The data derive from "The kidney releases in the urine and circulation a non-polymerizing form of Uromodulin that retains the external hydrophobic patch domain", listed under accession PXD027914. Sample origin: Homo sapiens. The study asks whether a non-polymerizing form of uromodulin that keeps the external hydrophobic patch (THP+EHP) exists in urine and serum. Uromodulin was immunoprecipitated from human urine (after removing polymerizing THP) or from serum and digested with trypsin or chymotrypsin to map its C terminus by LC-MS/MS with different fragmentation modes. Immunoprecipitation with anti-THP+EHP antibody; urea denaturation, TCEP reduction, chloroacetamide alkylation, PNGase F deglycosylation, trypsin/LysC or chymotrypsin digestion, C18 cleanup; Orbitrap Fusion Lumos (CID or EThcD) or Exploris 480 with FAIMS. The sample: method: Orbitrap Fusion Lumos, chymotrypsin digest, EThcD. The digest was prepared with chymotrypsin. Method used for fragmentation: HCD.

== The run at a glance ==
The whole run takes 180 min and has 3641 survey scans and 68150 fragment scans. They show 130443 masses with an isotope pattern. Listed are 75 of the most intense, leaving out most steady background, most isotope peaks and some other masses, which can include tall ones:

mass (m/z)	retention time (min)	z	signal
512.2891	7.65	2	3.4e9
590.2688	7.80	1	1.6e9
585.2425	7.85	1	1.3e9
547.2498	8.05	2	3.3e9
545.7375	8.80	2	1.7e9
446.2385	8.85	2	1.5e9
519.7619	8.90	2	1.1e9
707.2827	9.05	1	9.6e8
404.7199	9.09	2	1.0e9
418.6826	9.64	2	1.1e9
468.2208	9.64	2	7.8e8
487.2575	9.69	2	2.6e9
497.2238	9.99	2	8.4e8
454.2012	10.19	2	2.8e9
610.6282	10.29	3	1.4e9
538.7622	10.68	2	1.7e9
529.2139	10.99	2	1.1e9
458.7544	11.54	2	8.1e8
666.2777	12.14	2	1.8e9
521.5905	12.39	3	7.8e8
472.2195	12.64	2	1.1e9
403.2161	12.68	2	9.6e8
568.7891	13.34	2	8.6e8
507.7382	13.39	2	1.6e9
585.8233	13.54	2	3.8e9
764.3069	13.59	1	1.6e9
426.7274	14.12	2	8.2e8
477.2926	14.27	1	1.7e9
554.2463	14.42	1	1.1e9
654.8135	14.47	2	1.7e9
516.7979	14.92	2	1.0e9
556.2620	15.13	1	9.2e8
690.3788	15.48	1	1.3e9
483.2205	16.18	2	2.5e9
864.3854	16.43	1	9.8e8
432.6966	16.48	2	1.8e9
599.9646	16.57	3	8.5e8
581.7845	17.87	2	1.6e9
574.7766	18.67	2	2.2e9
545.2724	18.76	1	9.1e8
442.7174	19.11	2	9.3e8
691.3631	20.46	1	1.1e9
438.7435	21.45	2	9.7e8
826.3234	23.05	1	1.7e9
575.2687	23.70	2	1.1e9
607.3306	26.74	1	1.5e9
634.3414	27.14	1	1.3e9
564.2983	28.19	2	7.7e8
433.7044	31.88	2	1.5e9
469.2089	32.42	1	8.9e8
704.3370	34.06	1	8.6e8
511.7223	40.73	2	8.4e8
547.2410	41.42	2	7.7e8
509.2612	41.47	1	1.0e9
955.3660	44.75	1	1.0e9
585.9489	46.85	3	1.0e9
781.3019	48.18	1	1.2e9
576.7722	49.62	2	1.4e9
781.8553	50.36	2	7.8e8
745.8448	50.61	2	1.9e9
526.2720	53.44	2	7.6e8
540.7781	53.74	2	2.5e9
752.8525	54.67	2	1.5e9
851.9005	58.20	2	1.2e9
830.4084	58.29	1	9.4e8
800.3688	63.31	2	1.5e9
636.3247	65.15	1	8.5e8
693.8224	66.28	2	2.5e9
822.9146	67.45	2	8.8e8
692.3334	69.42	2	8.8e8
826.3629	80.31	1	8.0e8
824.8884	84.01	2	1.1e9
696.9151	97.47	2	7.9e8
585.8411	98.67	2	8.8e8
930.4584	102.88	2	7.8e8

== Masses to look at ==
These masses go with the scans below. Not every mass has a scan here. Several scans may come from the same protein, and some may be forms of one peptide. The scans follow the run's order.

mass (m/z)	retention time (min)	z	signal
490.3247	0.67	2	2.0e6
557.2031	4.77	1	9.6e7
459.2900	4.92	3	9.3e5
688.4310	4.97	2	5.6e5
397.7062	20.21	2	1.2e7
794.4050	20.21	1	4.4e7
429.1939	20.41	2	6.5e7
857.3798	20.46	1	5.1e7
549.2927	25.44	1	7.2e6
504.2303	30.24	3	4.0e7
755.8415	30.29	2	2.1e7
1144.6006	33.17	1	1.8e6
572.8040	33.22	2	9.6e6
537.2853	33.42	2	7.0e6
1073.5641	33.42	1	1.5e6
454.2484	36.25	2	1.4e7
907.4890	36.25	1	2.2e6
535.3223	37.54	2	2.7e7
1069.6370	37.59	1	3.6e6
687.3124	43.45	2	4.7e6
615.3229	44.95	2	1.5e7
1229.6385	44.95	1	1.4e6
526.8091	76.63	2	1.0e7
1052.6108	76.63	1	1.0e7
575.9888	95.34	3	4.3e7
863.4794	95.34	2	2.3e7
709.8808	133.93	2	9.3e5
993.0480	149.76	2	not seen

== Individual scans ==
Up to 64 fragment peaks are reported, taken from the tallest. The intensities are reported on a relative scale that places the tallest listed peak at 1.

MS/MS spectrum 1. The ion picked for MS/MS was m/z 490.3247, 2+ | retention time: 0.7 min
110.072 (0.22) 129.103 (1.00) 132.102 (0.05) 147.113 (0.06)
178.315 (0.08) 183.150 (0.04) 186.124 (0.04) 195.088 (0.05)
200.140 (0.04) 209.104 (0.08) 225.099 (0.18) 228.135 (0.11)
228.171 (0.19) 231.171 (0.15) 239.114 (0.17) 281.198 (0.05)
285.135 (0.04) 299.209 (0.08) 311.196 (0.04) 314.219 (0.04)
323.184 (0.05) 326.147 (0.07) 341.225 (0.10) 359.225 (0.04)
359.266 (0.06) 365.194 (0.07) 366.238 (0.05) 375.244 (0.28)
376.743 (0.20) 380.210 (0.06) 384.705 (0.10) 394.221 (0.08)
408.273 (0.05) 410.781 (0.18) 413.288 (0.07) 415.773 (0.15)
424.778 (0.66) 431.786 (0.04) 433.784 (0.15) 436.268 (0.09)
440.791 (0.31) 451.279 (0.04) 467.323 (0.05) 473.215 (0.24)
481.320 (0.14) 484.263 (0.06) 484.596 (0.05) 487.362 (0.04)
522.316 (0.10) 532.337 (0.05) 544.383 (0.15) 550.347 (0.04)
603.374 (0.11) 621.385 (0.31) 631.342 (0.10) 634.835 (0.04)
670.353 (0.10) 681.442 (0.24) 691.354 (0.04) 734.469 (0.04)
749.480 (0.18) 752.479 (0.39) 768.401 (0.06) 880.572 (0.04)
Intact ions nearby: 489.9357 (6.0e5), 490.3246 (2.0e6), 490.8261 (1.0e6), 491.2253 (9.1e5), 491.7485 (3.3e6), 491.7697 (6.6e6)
Annotated peaks: 132.102 is y1, 231.171 is y2, 359.266 is y3, 487.362 is y4, 544.383 is y5, 681.442 is y6, 341.225 is y6²⁺, 752.479 is y7, 376.743 is y7²⁺, 880.572 is y8, 440.791 is y8²⁺, 228.171 is b2, 299.209 is b3, 436.268 is b4, 621.385 is b6, 311.196 is b6²⁺, 749.480 is b7, 375.244 is b7²⁺, 424.778 is b8²⁺, 281.198 is b3-H2O, 603.374 is b6-H2O, 366.238 is b7-H2O²⁺, 415.773 is b8-H2O²⁺, 408.273 is a4, 481.320 is p-H2O²⁺, 186.124 is internal-GK, 195.088 is internal-HG, 200.140 is internal-KA, 209.104 is internal-AH, 314.219 is internal-GKK, 323.184 is internal-HGK, 394.221 is internal-KAHG, 413.288 is internal-GKKV, 451.279 is internal-HGKK, 110.072 is immonium H
Shortlist: {"VKAHGKKVL": 0.99}

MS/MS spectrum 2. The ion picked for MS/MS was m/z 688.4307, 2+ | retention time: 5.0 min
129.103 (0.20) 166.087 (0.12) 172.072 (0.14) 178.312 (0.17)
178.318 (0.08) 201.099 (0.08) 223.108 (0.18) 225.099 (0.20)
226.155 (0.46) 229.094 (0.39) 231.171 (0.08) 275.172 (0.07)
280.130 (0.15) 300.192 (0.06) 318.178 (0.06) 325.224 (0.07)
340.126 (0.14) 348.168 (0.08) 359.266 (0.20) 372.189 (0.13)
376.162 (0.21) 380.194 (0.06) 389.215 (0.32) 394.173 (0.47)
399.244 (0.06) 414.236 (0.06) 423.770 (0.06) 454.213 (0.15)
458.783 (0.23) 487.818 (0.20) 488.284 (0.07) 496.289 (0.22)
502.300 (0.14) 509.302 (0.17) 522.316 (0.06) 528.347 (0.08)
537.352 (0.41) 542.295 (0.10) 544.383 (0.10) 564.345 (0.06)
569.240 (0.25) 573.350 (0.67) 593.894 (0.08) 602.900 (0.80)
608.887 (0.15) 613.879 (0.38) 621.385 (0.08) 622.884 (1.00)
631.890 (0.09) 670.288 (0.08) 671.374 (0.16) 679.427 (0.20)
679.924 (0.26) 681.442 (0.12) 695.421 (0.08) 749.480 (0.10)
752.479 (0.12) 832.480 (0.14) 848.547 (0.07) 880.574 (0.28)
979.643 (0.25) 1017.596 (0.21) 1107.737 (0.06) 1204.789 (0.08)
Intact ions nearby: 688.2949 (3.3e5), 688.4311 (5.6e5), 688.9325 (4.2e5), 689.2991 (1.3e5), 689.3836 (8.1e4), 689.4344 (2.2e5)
Compared with scan 1, the neutral mass is about 396.21 Da heavier. The peaks in common include that scan's y2, y3, y5, y6, y7 and y8. Moved by the same mass, divided by the ion's charge: scan 1's b3 to 695.421 (b7 here), b4 to 832.480 (b8 here), b6 to 1017.596 (b10 here), b6²⁺ to 509.302 (b10²⁺ here), b7²⁺ to 573.350 (b11²⁺ here).
Annotated peaks: 231.171 is y2, 359.266 is y3, 544.383 is y5, 681.442 is y6, 752.479 is y7, 880.574 is y8, 979.643 is y9, 1107.737 is y10, 1204.789 is y11, 602.900 is y11²⁺, 172.072 is b2, 496.289 is b5, 695.421 is b7, 832.480 is b8, 1017.596 is b10, 509.302 is b10²⁺, 573.350 is b11²⁺, 622.884 is b12²⁺, 380.194 is b4-NH3, 564.345 is b11-H2O²⁺, 613.879 is b12-H2O²⁺, 679.427 is p-H2O²⁺, 679.924 is p-NH3²⁺, 226.155 is internal-PK, 325.224 is internal-PKV
Shortlist: {"GNPKVKAHGKKVL": 0.99}

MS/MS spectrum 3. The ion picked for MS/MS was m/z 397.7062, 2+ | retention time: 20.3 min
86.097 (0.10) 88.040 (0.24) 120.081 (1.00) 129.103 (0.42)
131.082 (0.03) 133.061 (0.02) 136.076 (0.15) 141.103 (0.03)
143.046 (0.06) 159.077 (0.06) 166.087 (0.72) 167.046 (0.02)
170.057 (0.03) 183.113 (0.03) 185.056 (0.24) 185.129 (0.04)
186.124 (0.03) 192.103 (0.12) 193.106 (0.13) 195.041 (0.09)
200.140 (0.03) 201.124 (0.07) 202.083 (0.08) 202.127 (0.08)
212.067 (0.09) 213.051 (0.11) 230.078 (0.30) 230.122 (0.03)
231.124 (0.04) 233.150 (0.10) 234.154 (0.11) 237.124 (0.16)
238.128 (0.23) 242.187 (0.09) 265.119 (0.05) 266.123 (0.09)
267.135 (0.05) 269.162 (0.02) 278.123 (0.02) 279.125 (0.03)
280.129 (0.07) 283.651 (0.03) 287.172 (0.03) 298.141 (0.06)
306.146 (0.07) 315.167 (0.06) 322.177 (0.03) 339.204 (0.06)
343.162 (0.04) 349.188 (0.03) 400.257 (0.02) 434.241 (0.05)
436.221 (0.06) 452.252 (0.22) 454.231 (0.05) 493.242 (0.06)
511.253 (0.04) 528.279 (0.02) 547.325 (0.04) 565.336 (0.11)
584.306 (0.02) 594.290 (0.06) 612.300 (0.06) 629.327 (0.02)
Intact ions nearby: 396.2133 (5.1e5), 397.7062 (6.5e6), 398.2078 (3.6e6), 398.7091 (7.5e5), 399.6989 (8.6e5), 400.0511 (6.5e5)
Annotated peaks: 166.087 is y1, 267.135 is y2, 452.252 is y4, 565.336 is y5, 230.078 is b2, 343.162 is b3, 528.279 is b5, 629.327 is b6, 315.167 is b6²⁺, 306.146 is y3-H2O, 434.241 is y4-H2O, 547.325 is y5-H2O, 212.067 is b2-H2O, 213.051 is b2-NH3, 454.231 is b4-NH3, 511.253 is b5-NH3, 612.300 is b6-NH3, 88.040 is a1, 202.083 is a2, 131.082 is internal-GT-CO, 159.077 is internal-GT, 186.124 is internal-KG, 242.187 is internal-LK, 269.162 is internal-KGT-H2O, 287.172 is internal-KGT, 400.257 is internal-LKGT, 86.097 is immonium L/I, 120.081 is immonium F
Shortlist: {"DNLKGTF": 0.90}

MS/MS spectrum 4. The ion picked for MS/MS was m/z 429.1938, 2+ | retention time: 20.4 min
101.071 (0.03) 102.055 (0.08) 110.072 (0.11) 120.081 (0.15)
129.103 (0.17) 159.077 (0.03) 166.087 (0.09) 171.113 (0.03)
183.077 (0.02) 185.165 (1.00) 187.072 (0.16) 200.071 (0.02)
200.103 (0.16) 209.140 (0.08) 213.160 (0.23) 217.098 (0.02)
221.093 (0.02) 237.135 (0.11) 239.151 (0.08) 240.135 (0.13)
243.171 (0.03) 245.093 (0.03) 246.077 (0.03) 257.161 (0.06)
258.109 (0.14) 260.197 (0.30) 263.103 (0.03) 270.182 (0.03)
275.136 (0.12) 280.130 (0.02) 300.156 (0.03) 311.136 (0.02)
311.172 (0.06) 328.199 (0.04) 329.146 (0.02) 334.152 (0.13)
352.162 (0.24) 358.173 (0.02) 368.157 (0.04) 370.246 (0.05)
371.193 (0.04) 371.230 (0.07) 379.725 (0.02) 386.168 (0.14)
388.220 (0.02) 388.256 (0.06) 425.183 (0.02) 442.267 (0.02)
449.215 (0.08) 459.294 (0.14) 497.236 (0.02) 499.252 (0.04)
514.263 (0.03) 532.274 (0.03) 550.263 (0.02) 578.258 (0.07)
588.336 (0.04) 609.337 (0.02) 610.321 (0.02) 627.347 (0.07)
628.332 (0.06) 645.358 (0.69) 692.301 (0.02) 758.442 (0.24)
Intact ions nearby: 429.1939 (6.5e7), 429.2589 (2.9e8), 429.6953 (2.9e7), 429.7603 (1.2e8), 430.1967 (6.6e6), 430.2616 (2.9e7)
Annotated peaks: 166.087 is y1, 280.130 is y2, 237.135 is b2, 352.162 is b3, 449.215 is b4, 578.258 is b5, 692.301 is b6, 263.103 is y2-NH3, 334.152 is b3-H2O, 209.140 is a2, 550.263 is a5, 102.055 is immonium E, 110.072 is immonium H, 120.081 is immonium F
Shortlist: {"HVDPENF": 0.98}

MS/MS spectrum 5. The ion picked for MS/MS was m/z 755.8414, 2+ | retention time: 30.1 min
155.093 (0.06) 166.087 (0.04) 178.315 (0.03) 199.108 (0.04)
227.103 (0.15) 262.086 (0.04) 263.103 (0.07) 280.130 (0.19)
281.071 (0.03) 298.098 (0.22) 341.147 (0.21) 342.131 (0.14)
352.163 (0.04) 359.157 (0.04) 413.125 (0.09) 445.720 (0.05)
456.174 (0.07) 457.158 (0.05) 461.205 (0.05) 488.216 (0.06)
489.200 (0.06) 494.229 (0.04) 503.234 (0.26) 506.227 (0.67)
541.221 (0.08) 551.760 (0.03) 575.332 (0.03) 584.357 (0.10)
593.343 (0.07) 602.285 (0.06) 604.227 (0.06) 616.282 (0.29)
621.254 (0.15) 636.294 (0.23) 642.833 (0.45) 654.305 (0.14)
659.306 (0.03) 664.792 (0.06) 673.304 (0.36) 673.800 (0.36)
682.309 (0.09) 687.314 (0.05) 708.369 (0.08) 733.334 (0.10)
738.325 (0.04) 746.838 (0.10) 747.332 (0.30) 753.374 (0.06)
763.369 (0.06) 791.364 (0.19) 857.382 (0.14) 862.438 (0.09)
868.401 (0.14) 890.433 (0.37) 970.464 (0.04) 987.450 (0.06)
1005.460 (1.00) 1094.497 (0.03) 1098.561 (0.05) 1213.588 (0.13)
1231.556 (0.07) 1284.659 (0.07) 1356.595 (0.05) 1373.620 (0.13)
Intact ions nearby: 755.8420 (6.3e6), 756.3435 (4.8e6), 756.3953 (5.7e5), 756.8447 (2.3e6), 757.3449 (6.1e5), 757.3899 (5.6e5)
Relative to scan 4, this peptide measures about 653.30 Da heavier. Recurring here: that scan's y1 and y2. Moved by the same mass: scan 4's b2 to 890.433 (b7 here), b3 to 1005.460 (b8 here), b5 to 1231.556 (b10 here).
Annotated peaks: 166.087 is y1, 280.130 is y2, 506.227 is y4, 621.254 is y5, 857.382 is y7, 970.464 is y8, 1098.561 is y9, 1213.588 is y10, 1373.620 is y11, 687.314 is y11²⁺, 298.098 is b2, 413.125 is b3, 541.221 is b4, 654.305 is b5, 791.364 is b6, 890.433 is b7, 445.720 is b7²⁺, 1005.460 is b8, 503.234 is b8²⁺, 551.760 is b9²⁺, 1231.556 is b10, 616.282 is b10²⁺, 673.304 is b11²⁺, 263.103 is y2-NH3, 488.216 is y4-H2O, 489.200 is y4-NH3, 604.227 is y5-NH3, 1356.595 is y11-NH3, 636.294 is b5-H2O, 987.450 is b8-H2O, 494.229 is b8-H2O²⁺, 664.792 is b11-NH3²⁺, 763.369 is a6, 862.438 is a7, 746.838 is p-H2O²⁺, 747.332 is p-NH3²⁺, 199.108 is internal-PE-CO, 227.103 is internal-PE, 341.147 is internal-PEN, 342.131 is internal-DPE, 352.163 is internal-HVD, 456.174 is internal-DPEN, 673.800 is b11²⁺ iso1
Shortlist: {"HC[Carbamidomethyl]DKLHVDPENF": 0.99}

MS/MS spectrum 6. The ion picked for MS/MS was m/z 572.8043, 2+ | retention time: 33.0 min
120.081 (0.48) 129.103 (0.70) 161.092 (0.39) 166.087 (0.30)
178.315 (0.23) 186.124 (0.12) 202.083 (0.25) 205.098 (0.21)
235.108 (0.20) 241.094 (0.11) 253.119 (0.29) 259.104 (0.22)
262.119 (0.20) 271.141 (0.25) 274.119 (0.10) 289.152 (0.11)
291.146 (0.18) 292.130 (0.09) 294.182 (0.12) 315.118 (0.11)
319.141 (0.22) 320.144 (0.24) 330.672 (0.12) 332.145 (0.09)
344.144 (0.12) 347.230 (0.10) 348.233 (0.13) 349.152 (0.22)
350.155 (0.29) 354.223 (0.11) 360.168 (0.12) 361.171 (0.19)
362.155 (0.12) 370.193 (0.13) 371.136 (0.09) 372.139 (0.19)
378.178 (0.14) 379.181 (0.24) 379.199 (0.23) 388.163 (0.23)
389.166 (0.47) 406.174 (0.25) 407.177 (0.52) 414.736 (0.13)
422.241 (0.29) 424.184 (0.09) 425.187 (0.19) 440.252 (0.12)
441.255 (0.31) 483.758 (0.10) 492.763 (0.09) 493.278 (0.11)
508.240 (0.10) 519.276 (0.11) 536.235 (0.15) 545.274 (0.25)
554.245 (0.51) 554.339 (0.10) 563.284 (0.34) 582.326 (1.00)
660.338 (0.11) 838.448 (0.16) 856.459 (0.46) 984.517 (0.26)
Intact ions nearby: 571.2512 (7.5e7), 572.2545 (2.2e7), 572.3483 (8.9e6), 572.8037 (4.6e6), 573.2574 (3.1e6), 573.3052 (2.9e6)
Annotated peaks: 161.092 is y2, 289.152 is y3, 582.326 is y6, 186.124 is b2, 563.284 is b5, 660.338 is b6, 330.672 is b6²⁺, 379.199 is b7²⁺, 856.459 is b8, 984.517 is b9, 492.763 is b9²⁺, 271.141 is y3-H2O, 545.274 is b5-H2O, 370.193 is b7-H2O²⁺, 838.448 is b8-H2O, 483.758 is b9-H2O²⁺, 519.276 is b10-H2O²⁺, 294.182 is internal-PPV, 422.241 is internal-PPVQ, 493.278 is internal-PPVQA, 120.081 is immonium F
Shortlist: {"GKEFTPPVQAA": 0.99}

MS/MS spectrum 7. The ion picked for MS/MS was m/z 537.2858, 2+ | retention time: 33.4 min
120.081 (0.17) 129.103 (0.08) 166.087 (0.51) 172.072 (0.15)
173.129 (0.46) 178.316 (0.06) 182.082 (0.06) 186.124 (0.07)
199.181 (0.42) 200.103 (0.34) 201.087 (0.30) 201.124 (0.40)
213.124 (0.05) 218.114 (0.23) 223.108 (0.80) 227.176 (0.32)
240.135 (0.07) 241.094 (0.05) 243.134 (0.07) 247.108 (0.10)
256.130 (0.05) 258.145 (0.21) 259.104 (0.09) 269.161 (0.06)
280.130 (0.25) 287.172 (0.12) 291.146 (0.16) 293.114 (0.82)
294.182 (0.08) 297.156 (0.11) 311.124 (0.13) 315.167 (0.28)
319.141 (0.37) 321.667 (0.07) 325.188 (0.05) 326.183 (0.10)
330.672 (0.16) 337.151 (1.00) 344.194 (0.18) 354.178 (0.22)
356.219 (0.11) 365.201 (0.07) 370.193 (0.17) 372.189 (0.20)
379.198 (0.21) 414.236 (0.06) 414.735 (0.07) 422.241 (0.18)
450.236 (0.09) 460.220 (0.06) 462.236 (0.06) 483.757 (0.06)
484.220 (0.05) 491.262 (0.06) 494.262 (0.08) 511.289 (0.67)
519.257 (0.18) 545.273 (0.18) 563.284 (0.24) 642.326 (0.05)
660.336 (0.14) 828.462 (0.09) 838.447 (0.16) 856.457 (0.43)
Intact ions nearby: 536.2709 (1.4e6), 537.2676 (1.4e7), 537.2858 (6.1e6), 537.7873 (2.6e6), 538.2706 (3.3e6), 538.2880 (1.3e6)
Relative to scan 6, the neutral mass is about 71.04 Da lighter. Recurring here: that scan's b2, b5, b6, b6²⁺, b7²⁺ and b8. Shifted by that mass: that scan's y3 to 218.114 (y2 here), y6 to 511.289 (y5 here).
Annotated peaks: 218.114 is y2, 414.236 is y4, 511.289 is y5, 186.124 is b2, 315.167 is b3, 462.236 is b4, 563.284 is b5, 660.336 is b6, 330.672 is b6²⁺, 379.198 is b7²⁺, 856.457 is b8, 200.103 is y2-H2O, 201.087 is y2-NH3, 494.262 is y5-NH3, 297.156 is b3-H2O, 545.273 is b5-H2O, 642.326 is b6-H2O, 321.667 is b6-H2O²⁺, 370.193 is b7-H2O²⁺, 838.447 is b8-H2O, 483.757 is b9-H2O²⁺, 287.172 is a3, 828.462 is a8, 294.182 is internal-PPV, 325.188 is internal-PVQ, 422.241 is internal-PPVQ, 120.081 is immonium F
Shortlist: {"GKEFTPPVQA": 0.99}

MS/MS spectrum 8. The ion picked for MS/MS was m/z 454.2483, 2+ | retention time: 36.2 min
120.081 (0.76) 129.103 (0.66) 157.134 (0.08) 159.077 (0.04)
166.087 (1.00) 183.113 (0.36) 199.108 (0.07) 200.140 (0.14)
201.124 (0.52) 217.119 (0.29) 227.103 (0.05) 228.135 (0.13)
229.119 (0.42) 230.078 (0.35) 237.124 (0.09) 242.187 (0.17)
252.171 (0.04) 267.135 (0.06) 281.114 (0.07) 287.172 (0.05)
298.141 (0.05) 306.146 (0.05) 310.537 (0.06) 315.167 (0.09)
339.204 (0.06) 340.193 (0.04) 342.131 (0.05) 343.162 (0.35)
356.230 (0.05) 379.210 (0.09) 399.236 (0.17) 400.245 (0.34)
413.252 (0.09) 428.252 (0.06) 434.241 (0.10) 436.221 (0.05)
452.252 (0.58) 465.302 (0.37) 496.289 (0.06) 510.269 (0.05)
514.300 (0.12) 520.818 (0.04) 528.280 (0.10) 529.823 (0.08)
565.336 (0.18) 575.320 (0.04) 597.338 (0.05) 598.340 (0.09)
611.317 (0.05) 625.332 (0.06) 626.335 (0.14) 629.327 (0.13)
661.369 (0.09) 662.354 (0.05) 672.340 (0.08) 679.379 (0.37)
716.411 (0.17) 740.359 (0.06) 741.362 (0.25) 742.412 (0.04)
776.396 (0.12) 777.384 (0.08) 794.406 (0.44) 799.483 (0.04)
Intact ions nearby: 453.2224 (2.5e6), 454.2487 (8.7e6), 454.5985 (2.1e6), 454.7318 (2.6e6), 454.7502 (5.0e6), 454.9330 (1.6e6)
Against scan 3, the neutral mass is about 113.08 Da heavier. The peaks in common include that scan's y1, y2, y4 and y5. Shifted by that mass: scan 3's b2 to 343.162 (b3 here), b6 to 742.412 (b7 here).
Annotated peaks: 166.087 is y1, 267.135 is y2, 452.252 is y4, 565.336 is y5, 679.379 is y6, 340.193 is y6²⁺, 794.406 is y7, 229.119 is b2, 343.162 is b3, 742.412 is b7, 306.146 is y3-H2O, 434.241 is y4-H2O, 661.369 is y6-H2O, 662.354 is y6-NH3, 776.396 is y7-H2O, 777.384 is y7-NH3, 201.124 is a2, 315.167 is a3, 159.077 is internal-GT, 200.140 is internal-NL-CO, 228.135 is internal-NL, 230.078 is internal-DN, 242.187 is internal-LK, 287.172 is internal-KGT, 356.230 is internal-NLK, 413.252 is internal-NLKG, 120.081 is immonium F
Shortlist: {"LDNLKGTF": 0.99}

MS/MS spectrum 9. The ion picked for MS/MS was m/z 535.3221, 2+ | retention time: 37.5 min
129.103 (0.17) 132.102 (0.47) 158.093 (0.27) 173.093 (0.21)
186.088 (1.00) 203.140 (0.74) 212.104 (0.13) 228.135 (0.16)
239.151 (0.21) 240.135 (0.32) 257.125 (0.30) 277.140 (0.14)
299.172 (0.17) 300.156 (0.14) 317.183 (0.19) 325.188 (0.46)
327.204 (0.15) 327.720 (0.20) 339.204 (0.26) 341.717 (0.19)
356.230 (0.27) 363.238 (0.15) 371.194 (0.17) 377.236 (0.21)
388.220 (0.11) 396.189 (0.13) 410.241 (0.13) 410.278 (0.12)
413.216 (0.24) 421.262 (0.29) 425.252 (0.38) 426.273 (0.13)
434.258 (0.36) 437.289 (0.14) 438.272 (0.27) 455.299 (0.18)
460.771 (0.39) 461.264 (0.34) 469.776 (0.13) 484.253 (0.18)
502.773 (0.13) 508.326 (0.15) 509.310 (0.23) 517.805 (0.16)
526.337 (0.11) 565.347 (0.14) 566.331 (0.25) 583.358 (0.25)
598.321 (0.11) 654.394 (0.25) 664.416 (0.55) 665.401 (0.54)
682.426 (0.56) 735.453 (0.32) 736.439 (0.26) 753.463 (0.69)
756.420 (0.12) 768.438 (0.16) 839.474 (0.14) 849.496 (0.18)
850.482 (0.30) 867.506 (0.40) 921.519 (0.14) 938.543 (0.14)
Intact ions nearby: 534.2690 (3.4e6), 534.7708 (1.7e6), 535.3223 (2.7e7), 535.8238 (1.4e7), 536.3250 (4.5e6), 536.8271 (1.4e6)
Annotated peaks: 132.102 is y1, 203.140 is y2, 317.183 is y3, 388.220 is y4, 356.230 is b3, 455.299 is b4, 526.337 is b5, 583.358 is b6, 682.426 is b7, 341.717 is b7²⁺, 753.463 is b8, 377.236 is b8²⁺, 867.506 is b9, 434.258 is b9²⁺, 938.543 is b10, 469.776 is b10²⁺, 299.172 is y3-H2O, 300.156 is y3-NH3, 371.194 is y4-NH3, 598.321 is y7-NH3, 239.151 is b2-H2O, 240.135 is b2-NH3, 339.204 is b3-NH3, 437.289 is b4-H2O, 438.272 is b4-NH3, 508.326 is b5-H2O, 509.310 is b5-NH3, 565.347 is b6-H2O, 566.331 is b6-NH3, 664.416 is b7-H2O, 665.401 is b7-NH3, 735.453 is b8-H2O, 736.439 is b8-NH3, 849.496 is b9-H2O, 850.482 is b9-NH3, 425.252 is b9-H2O²⁺, 921.519 is b10-NH3, 460.771 is b10-H2O²⁺, 461.264 is b10-NH3²⁺, 158.093 is internal-AN-CO, 186.088 is internal-AN, 228.135 is internal-VAG, 257.125 is internal-ANA, 327.204 is internal-VVAG
Shortlist: {"QKVVAGVANAL": 0.99}

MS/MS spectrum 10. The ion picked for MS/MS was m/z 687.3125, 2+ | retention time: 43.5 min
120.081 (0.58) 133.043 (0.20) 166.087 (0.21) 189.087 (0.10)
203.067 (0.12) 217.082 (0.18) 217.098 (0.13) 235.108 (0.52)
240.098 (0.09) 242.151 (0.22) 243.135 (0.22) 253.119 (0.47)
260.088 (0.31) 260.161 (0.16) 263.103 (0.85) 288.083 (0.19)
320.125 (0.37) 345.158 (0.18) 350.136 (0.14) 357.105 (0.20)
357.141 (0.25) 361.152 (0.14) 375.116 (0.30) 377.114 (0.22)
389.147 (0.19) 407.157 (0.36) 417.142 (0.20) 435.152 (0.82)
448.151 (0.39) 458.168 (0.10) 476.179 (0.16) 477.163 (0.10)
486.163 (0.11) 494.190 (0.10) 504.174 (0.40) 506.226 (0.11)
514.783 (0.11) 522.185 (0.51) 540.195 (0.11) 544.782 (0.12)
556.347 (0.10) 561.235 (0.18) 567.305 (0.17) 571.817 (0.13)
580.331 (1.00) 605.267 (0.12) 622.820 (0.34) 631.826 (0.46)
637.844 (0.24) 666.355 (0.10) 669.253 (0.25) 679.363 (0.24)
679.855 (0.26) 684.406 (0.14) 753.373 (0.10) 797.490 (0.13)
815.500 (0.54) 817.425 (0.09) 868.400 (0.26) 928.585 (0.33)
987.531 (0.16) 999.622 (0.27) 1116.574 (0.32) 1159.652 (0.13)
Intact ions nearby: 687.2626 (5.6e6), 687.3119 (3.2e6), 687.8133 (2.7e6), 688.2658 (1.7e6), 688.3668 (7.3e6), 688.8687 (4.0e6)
Annotated peaks: none made
Shortlist: unassigned

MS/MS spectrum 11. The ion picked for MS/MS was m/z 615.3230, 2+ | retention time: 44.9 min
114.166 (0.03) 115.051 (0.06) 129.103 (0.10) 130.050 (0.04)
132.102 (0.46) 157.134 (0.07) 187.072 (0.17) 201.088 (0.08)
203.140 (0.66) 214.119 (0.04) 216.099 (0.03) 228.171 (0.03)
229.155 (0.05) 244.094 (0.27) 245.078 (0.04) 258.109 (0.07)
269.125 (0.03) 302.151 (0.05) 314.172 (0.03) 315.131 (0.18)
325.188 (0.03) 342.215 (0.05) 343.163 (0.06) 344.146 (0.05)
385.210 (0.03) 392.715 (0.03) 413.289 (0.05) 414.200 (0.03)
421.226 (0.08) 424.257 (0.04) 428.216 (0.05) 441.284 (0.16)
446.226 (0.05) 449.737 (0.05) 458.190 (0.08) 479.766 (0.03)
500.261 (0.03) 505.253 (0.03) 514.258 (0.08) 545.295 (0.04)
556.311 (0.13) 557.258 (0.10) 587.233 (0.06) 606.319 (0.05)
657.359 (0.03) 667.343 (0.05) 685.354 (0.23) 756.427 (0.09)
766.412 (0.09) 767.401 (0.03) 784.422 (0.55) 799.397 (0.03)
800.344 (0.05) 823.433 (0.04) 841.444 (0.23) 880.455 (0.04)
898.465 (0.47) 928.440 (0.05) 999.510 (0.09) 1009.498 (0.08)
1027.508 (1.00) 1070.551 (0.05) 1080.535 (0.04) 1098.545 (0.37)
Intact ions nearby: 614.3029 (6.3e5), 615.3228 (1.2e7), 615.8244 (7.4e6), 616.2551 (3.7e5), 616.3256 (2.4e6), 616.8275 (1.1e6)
Annotated peaks: 132.102 is y1, 203.140 is y2, 446.226 is y5, 545.295 is y6, 228.171 is b2, 342.215 is b3, 441.284 is b4, 556.311 is b5, 685.354 is b6, 784.422 is b7, 392.715 is b7²⁺, 841.444 is b8, 421.226 is b8²⁺, 898.465 is b9, 449.737 is b9²⁺, 1027.508 is b10, 514.258 is b10²⁺, 1098.545 is b11, 314.172 is y3-H2O, 428.216 is y5-H2O, 325.188 is b3-NH3, 424.257 is b4-NH3, 667.343 is b6-H2O, 766.412 is b7-H2O, 767.401 is b7-NH3, 823.433 is b8-H2O, 880.455 is b9-H2O, 1009.498 is b10-H2O, 505.253 is b10-H2O²⁺, 1080.535 is b11-H2O, 413.289 is a4, 657.359 is a6, 756.427 is a7, 999.510 is a10, 1070.551 is a11, 606.319 is p-H2O²⁺, 115.051 is internal-GG, 187.072 is internal-GE, 201.088 is internal-EA, 214.119 is internal-VN, 244.094 is internal-GGE, 245.078 is internal-DE, 258.109 is internal-GEA, 315.131 is internal-GGEA, 343.163 is internal-EVGG, 344.146 is internal-VDE, 458.190 is internal-NVDE
Shortlist: {"KVNVDEVGGEAL": 0.99}

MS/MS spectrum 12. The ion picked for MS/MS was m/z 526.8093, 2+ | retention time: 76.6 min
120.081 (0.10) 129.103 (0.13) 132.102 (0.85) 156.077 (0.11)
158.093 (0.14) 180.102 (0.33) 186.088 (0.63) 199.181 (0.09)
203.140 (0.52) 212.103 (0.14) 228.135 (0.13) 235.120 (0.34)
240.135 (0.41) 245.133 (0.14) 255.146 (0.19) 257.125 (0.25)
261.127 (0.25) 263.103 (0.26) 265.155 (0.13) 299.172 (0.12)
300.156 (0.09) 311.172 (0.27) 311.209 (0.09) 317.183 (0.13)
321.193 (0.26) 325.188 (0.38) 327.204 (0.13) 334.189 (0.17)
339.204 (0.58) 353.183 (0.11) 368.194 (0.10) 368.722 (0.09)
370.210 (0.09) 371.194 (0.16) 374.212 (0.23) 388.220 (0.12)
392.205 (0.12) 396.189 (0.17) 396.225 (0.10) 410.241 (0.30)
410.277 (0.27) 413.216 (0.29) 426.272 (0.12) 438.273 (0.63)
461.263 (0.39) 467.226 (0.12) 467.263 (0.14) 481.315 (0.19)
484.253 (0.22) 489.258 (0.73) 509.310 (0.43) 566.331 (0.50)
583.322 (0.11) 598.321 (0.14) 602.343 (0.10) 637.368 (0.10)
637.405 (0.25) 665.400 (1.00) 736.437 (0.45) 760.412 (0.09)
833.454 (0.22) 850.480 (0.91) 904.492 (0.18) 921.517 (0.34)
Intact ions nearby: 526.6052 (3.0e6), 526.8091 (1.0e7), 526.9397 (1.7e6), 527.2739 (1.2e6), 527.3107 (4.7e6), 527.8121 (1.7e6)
Against scan 9, the neutral mass is about 17.03 Da lighter. The peaks in common include that scan's y1, y2, y3 and y4. Moved by the same mass: that scan's b3 to 339.204, b4 to 438.273, b5 to 509.310, b6 to 566.331, b7 to 665.400.
Annotated peaks: 132.102 is y1, 203.140 is y2, 317.183 is y3, 388.220 is y4, 240.135 is b2, 339.204 is b3, 438.273 is b4, 509.310 is b5, 566.331 is b6, 665.400 is b7, 736.437 is b8, 368.722 is b8²⁺, 850.480 is b9, 921.517 is b10, 461.263 is b10²⁺, 299.172 is y3-H2O, 300.156 is y3-NH3, 370.210 is y4-H2O, 371.194 is y4-NH3, 598.321 is y7-NH3, 321.193 is b3-H2O, 833.454 is b9-NH3, 904.492 is b10-NH3, 311.209 is a3, 410.277 is a4, 481.315 is a5, 637.405 is a7, 158.093 is internal-AN-CO, 186.088 is internal-AN, 228.135 is internal-VAG, 257.125 is internal-ANA, 327.204 is internal-VVAG
Shortlist: {"[Gln->pyro-Glu]-QKVVAGVANAL": 0.99}

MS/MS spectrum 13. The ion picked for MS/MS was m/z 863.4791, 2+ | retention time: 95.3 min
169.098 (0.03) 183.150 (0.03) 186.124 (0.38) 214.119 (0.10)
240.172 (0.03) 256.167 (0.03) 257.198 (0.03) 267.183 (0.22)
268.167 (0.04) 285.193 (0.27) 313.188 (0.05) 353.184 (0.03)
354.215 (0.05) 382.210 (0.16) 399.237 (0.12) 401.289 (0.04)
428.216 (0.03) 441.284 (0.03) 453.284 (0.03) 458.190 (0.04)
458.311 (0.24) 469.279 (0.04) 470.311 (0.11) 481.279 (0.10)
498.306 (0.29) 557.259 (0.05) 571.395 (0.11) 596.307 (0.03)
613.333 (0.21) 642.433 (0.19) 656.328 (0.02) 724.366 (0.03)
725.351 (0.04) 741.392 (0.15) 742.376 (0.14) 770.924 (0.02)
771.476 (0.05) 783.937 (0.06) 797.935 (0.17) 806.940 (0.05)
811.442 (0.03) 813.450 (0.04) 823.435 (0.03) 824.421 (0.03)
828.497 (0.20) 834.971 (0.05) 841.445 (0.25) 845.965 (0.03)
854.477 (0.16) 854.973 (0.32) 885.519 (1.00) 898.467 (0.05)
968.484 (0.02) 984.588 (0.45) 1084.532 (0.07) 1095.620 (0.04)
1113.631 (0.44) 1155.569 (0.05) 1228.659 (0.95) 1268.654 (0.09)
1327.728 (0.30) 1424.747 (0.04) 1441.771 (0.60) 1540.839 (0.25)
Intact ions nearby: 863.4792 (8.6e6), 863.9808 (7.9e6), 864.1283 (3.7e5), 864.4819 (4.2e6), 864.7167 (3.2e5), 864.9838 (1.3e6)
Annotated peaks: 401.289 is y3, 458.311 is y4, 571.395 is y5, 642.433 is y6, 771.476 is y7, 828.497 is y8, 885.519 is y9, 984.588 is y10, 1113.631 is y11, 1228.659 is y12, 1327.728 is y13, 1441.771 is y14, 1540.839 is y15, 770.924 is y15²⁺, 834.971 is y16²⁺, 186.124 is b2, 285.193 is b3, 399.237 is b4, 498.306 is b5, 613.333 is b6, 742.376 is b7, 841.445 is b8, 898.467 is b9, 1084.532 is b11, 1155.569 is b12, 1268.654 is b13, 741.392 is b15²⁺, 797.935 is b16²⁺, 441.284 is y4-NH3, 1095.620 is y11-H2O, 1424.747 is y14-NH3, 169.098 is b2-NH3, 267.183 is b3-H2O, 268.167 is b3-NH3, 382.210 is b4-NH3, 481.279 is b5-NH3, 596.307 is b6-NH3, 724.366 is b7-H2O, 725.351 is b7-NH3, 823.435 is b8-H2O, 824.421 is b8-NH3, 257.198 is a3, 470.311 is a5, 813.450 is a8, 854.477 is p-H2O²⁺, 854.973 is p-NH3²⁺, 214.119 is internal-VN, 313.188 is internal-VNV, 428.216 is internal-VNVD, 458.190 is internal-NVDE
Shortlist: {"GKVNVDEVGGEALGRLL": 0.99}

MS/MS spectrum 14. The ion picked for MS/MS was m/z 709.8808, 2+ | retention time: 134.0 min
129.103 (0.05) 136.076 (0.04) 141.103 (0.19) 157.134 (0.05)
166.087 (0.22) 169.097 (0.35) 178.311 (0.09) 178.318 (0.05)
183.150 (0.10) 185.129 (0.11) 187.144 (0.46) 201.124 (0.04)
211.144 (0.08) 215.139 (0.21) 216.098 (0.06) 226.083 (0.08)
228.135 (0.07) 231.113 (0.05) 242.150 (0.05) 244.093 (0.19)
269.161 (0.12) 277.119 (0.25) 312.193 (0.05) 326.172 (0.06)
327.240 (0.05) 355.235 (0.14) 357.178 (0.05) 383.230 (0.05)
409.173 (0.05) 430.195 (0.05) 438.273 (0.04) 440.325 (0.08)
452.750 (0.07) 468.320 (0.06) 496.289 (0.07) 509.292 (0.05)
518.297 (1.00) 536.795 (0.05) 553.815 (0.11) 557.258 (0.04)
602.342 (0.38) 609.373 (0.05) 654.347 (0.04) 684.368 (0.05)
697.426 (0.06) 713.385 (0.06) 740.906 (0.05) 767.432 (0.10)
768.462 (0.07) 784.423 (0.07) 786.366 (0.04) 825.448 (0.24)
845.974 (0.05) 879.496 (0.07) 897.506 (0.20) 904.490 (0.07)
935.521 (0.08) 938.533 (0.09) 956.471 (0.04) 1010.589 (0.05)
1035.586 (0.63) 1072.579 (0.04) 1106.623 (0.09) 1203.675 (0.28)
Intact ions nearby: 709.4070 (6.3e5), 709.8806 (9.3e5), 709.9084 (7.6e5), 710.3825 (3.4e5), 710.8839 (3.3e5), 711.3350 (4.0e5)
Annotated peaks: 166.087 is y1, 409.173 is y3, 185.129 is b2, 355.235 is b4, 468.320 is b5, 697.426 is b7, 768.462 is b8, 897.506 is b9, 1010.589 is b10, 277.119 is y2-H2O, 879.496 is b9-H2O, 1106.623 is b11-H2O, 157.134 is a2, 327.240 is a4, 440.325 is a5
Shortlist: {"LALGLTQAEINEF": 0.99}

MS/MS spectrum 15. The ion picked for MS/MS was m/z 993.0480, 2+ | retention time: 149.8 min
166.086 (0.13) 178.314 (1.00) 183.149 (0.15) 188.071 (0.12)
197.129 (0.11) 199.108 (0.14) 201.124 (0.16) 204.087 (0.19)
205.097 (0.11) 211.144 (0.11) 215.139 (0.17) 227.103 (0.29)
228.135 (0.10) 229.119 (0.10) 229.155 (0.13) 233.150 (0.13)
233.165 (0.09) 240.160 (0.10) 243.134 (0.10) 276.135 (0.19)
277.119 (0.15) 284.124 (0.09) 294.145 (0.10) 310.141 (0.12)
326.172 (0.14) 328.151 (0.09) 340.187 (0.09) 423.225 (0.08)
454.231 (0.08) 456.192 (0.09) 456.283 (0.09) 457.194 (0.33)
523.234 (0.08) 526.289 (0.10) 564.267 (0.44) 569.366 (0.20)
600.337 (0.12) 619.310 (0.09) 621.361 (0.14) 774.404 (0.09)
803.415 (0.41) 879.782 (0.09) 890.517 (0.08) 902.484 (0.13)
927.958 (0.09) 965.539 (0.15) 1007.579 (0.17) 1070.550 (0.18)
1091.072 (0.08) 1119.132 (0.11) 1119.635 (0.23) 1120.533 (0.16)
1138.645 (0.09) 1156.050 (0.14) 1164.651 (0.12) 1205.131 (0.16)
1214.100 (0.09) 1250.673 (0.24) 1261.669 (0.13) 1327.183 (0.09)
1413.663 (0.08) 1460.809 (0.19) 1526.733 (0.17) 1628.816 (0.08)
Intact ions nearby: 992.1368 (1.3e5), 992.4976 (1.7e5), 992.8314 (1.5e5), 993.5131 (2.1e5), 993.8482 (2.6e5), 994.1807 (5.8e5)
Annotated peaks: 229.155 is y2, 229.119 is b2, 526.289 is b5, 1138.645 is b11, 211.144 is y2-H2O, 1070.550 is y11-H2O, 621.361 is b6-H2O, 201.124 is a2
Shortlist: {"LDVTPLSLGIETAGGVMTPL at M+1": 0.55, "VLVSLVESGQAPKASSRAW": 0.05}
More than one sequence is compatible with the scan.

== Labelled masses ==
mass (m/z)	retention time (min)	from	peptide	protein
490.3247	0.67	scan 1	VKAHGKKVL	HBB (or a close relative)
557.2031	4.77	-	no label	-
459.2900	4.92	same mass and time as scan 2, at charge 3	GNPKVKAHGKKVL	HBB (or a close relative)
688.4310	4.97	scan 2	GNPKVKAHGKKVL	HBB (or a close relative)
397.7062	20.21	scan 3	DNLKGTF	HBB (or a close relative)
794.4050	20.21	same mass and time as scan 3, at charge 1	DNLKGTF	HBB (or a close relative)
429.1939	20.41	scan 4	HVDPENF	HBB (or a close relative)
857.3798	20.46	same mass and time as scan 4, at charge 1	HVDPENF	HBB (or a close relative)
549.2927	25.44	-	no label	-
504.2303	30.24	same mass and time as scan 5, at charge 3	HC[Carbamidomethyl]DKLHVDPENF	HBB (or a close relative)
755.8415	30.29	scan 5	HC[Carbamidomethyl]DKLHVDPENF	HBB (or a close relative)
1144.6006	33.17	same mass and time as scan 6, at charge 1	GKEFTPPVQAA	HBB (or a close relative)
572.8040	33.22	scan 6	GKEFTPPVQAA	HBB (or a close relative)
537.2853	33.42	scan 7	GKEFTPPVQA	HBB (or a close relative)
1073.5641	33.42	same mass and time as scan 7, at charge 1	GKEFTPPVQA	HBB (or a close relative)
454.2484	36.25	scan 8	LDNLKGTF	HBB (or a close relative)
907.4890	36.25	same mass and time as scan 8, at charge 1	LDNLKGTF	HBB (or a close relative)
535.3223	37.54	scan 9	QKVVAGVANAL	HBB (or a close relative)
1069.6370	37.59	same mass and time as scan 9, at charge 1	QKVVAGVANAL	HBB (or a close relative)
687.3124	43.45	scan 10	no label	-
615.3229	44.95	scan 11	KVNVDEVGGEAL	HBB (or a close relative)
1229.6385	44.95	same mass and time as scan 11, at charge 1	KVNVDEVGGEAL	HBB (or a close relative)
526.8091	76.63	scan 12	[Gln->pyro-Glu]-QKVVAGVANAL	HBB (or a close relative)
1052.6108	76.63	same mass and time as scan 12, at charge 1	[Gln->pyro-Glu]-QKVVAGVANAL	HBB (or a close relative)
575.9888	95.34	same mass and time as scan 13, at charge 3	GKVNVDEVGGEALGRLL	HBB (or a close relative)
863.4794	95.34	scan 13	GKVNVDEVGGEALGRLL	HBB (or a close relative)
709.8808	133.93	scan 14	LALGLTQAEINEF	NAGLU
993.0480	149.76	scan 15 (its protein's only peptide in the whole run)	LDVTPLSLGIETAGGVMTPL at M+1 (uncertain)	HSPA2, if the peptide is right (rests on one peptide)

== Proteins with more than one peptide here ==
- Scans 1, 2, 3, 4, 5, 6, 7, 8, 9, 11, 12 and 13: 11 peptides of Hemoglobin subunit beta (HBB, P68871). These scans cover residues 17-33, 57-69, 79-86, 93-104, 120-130 and 132-142 of its 147 residues. 7 of the peptides could also come from a close relative.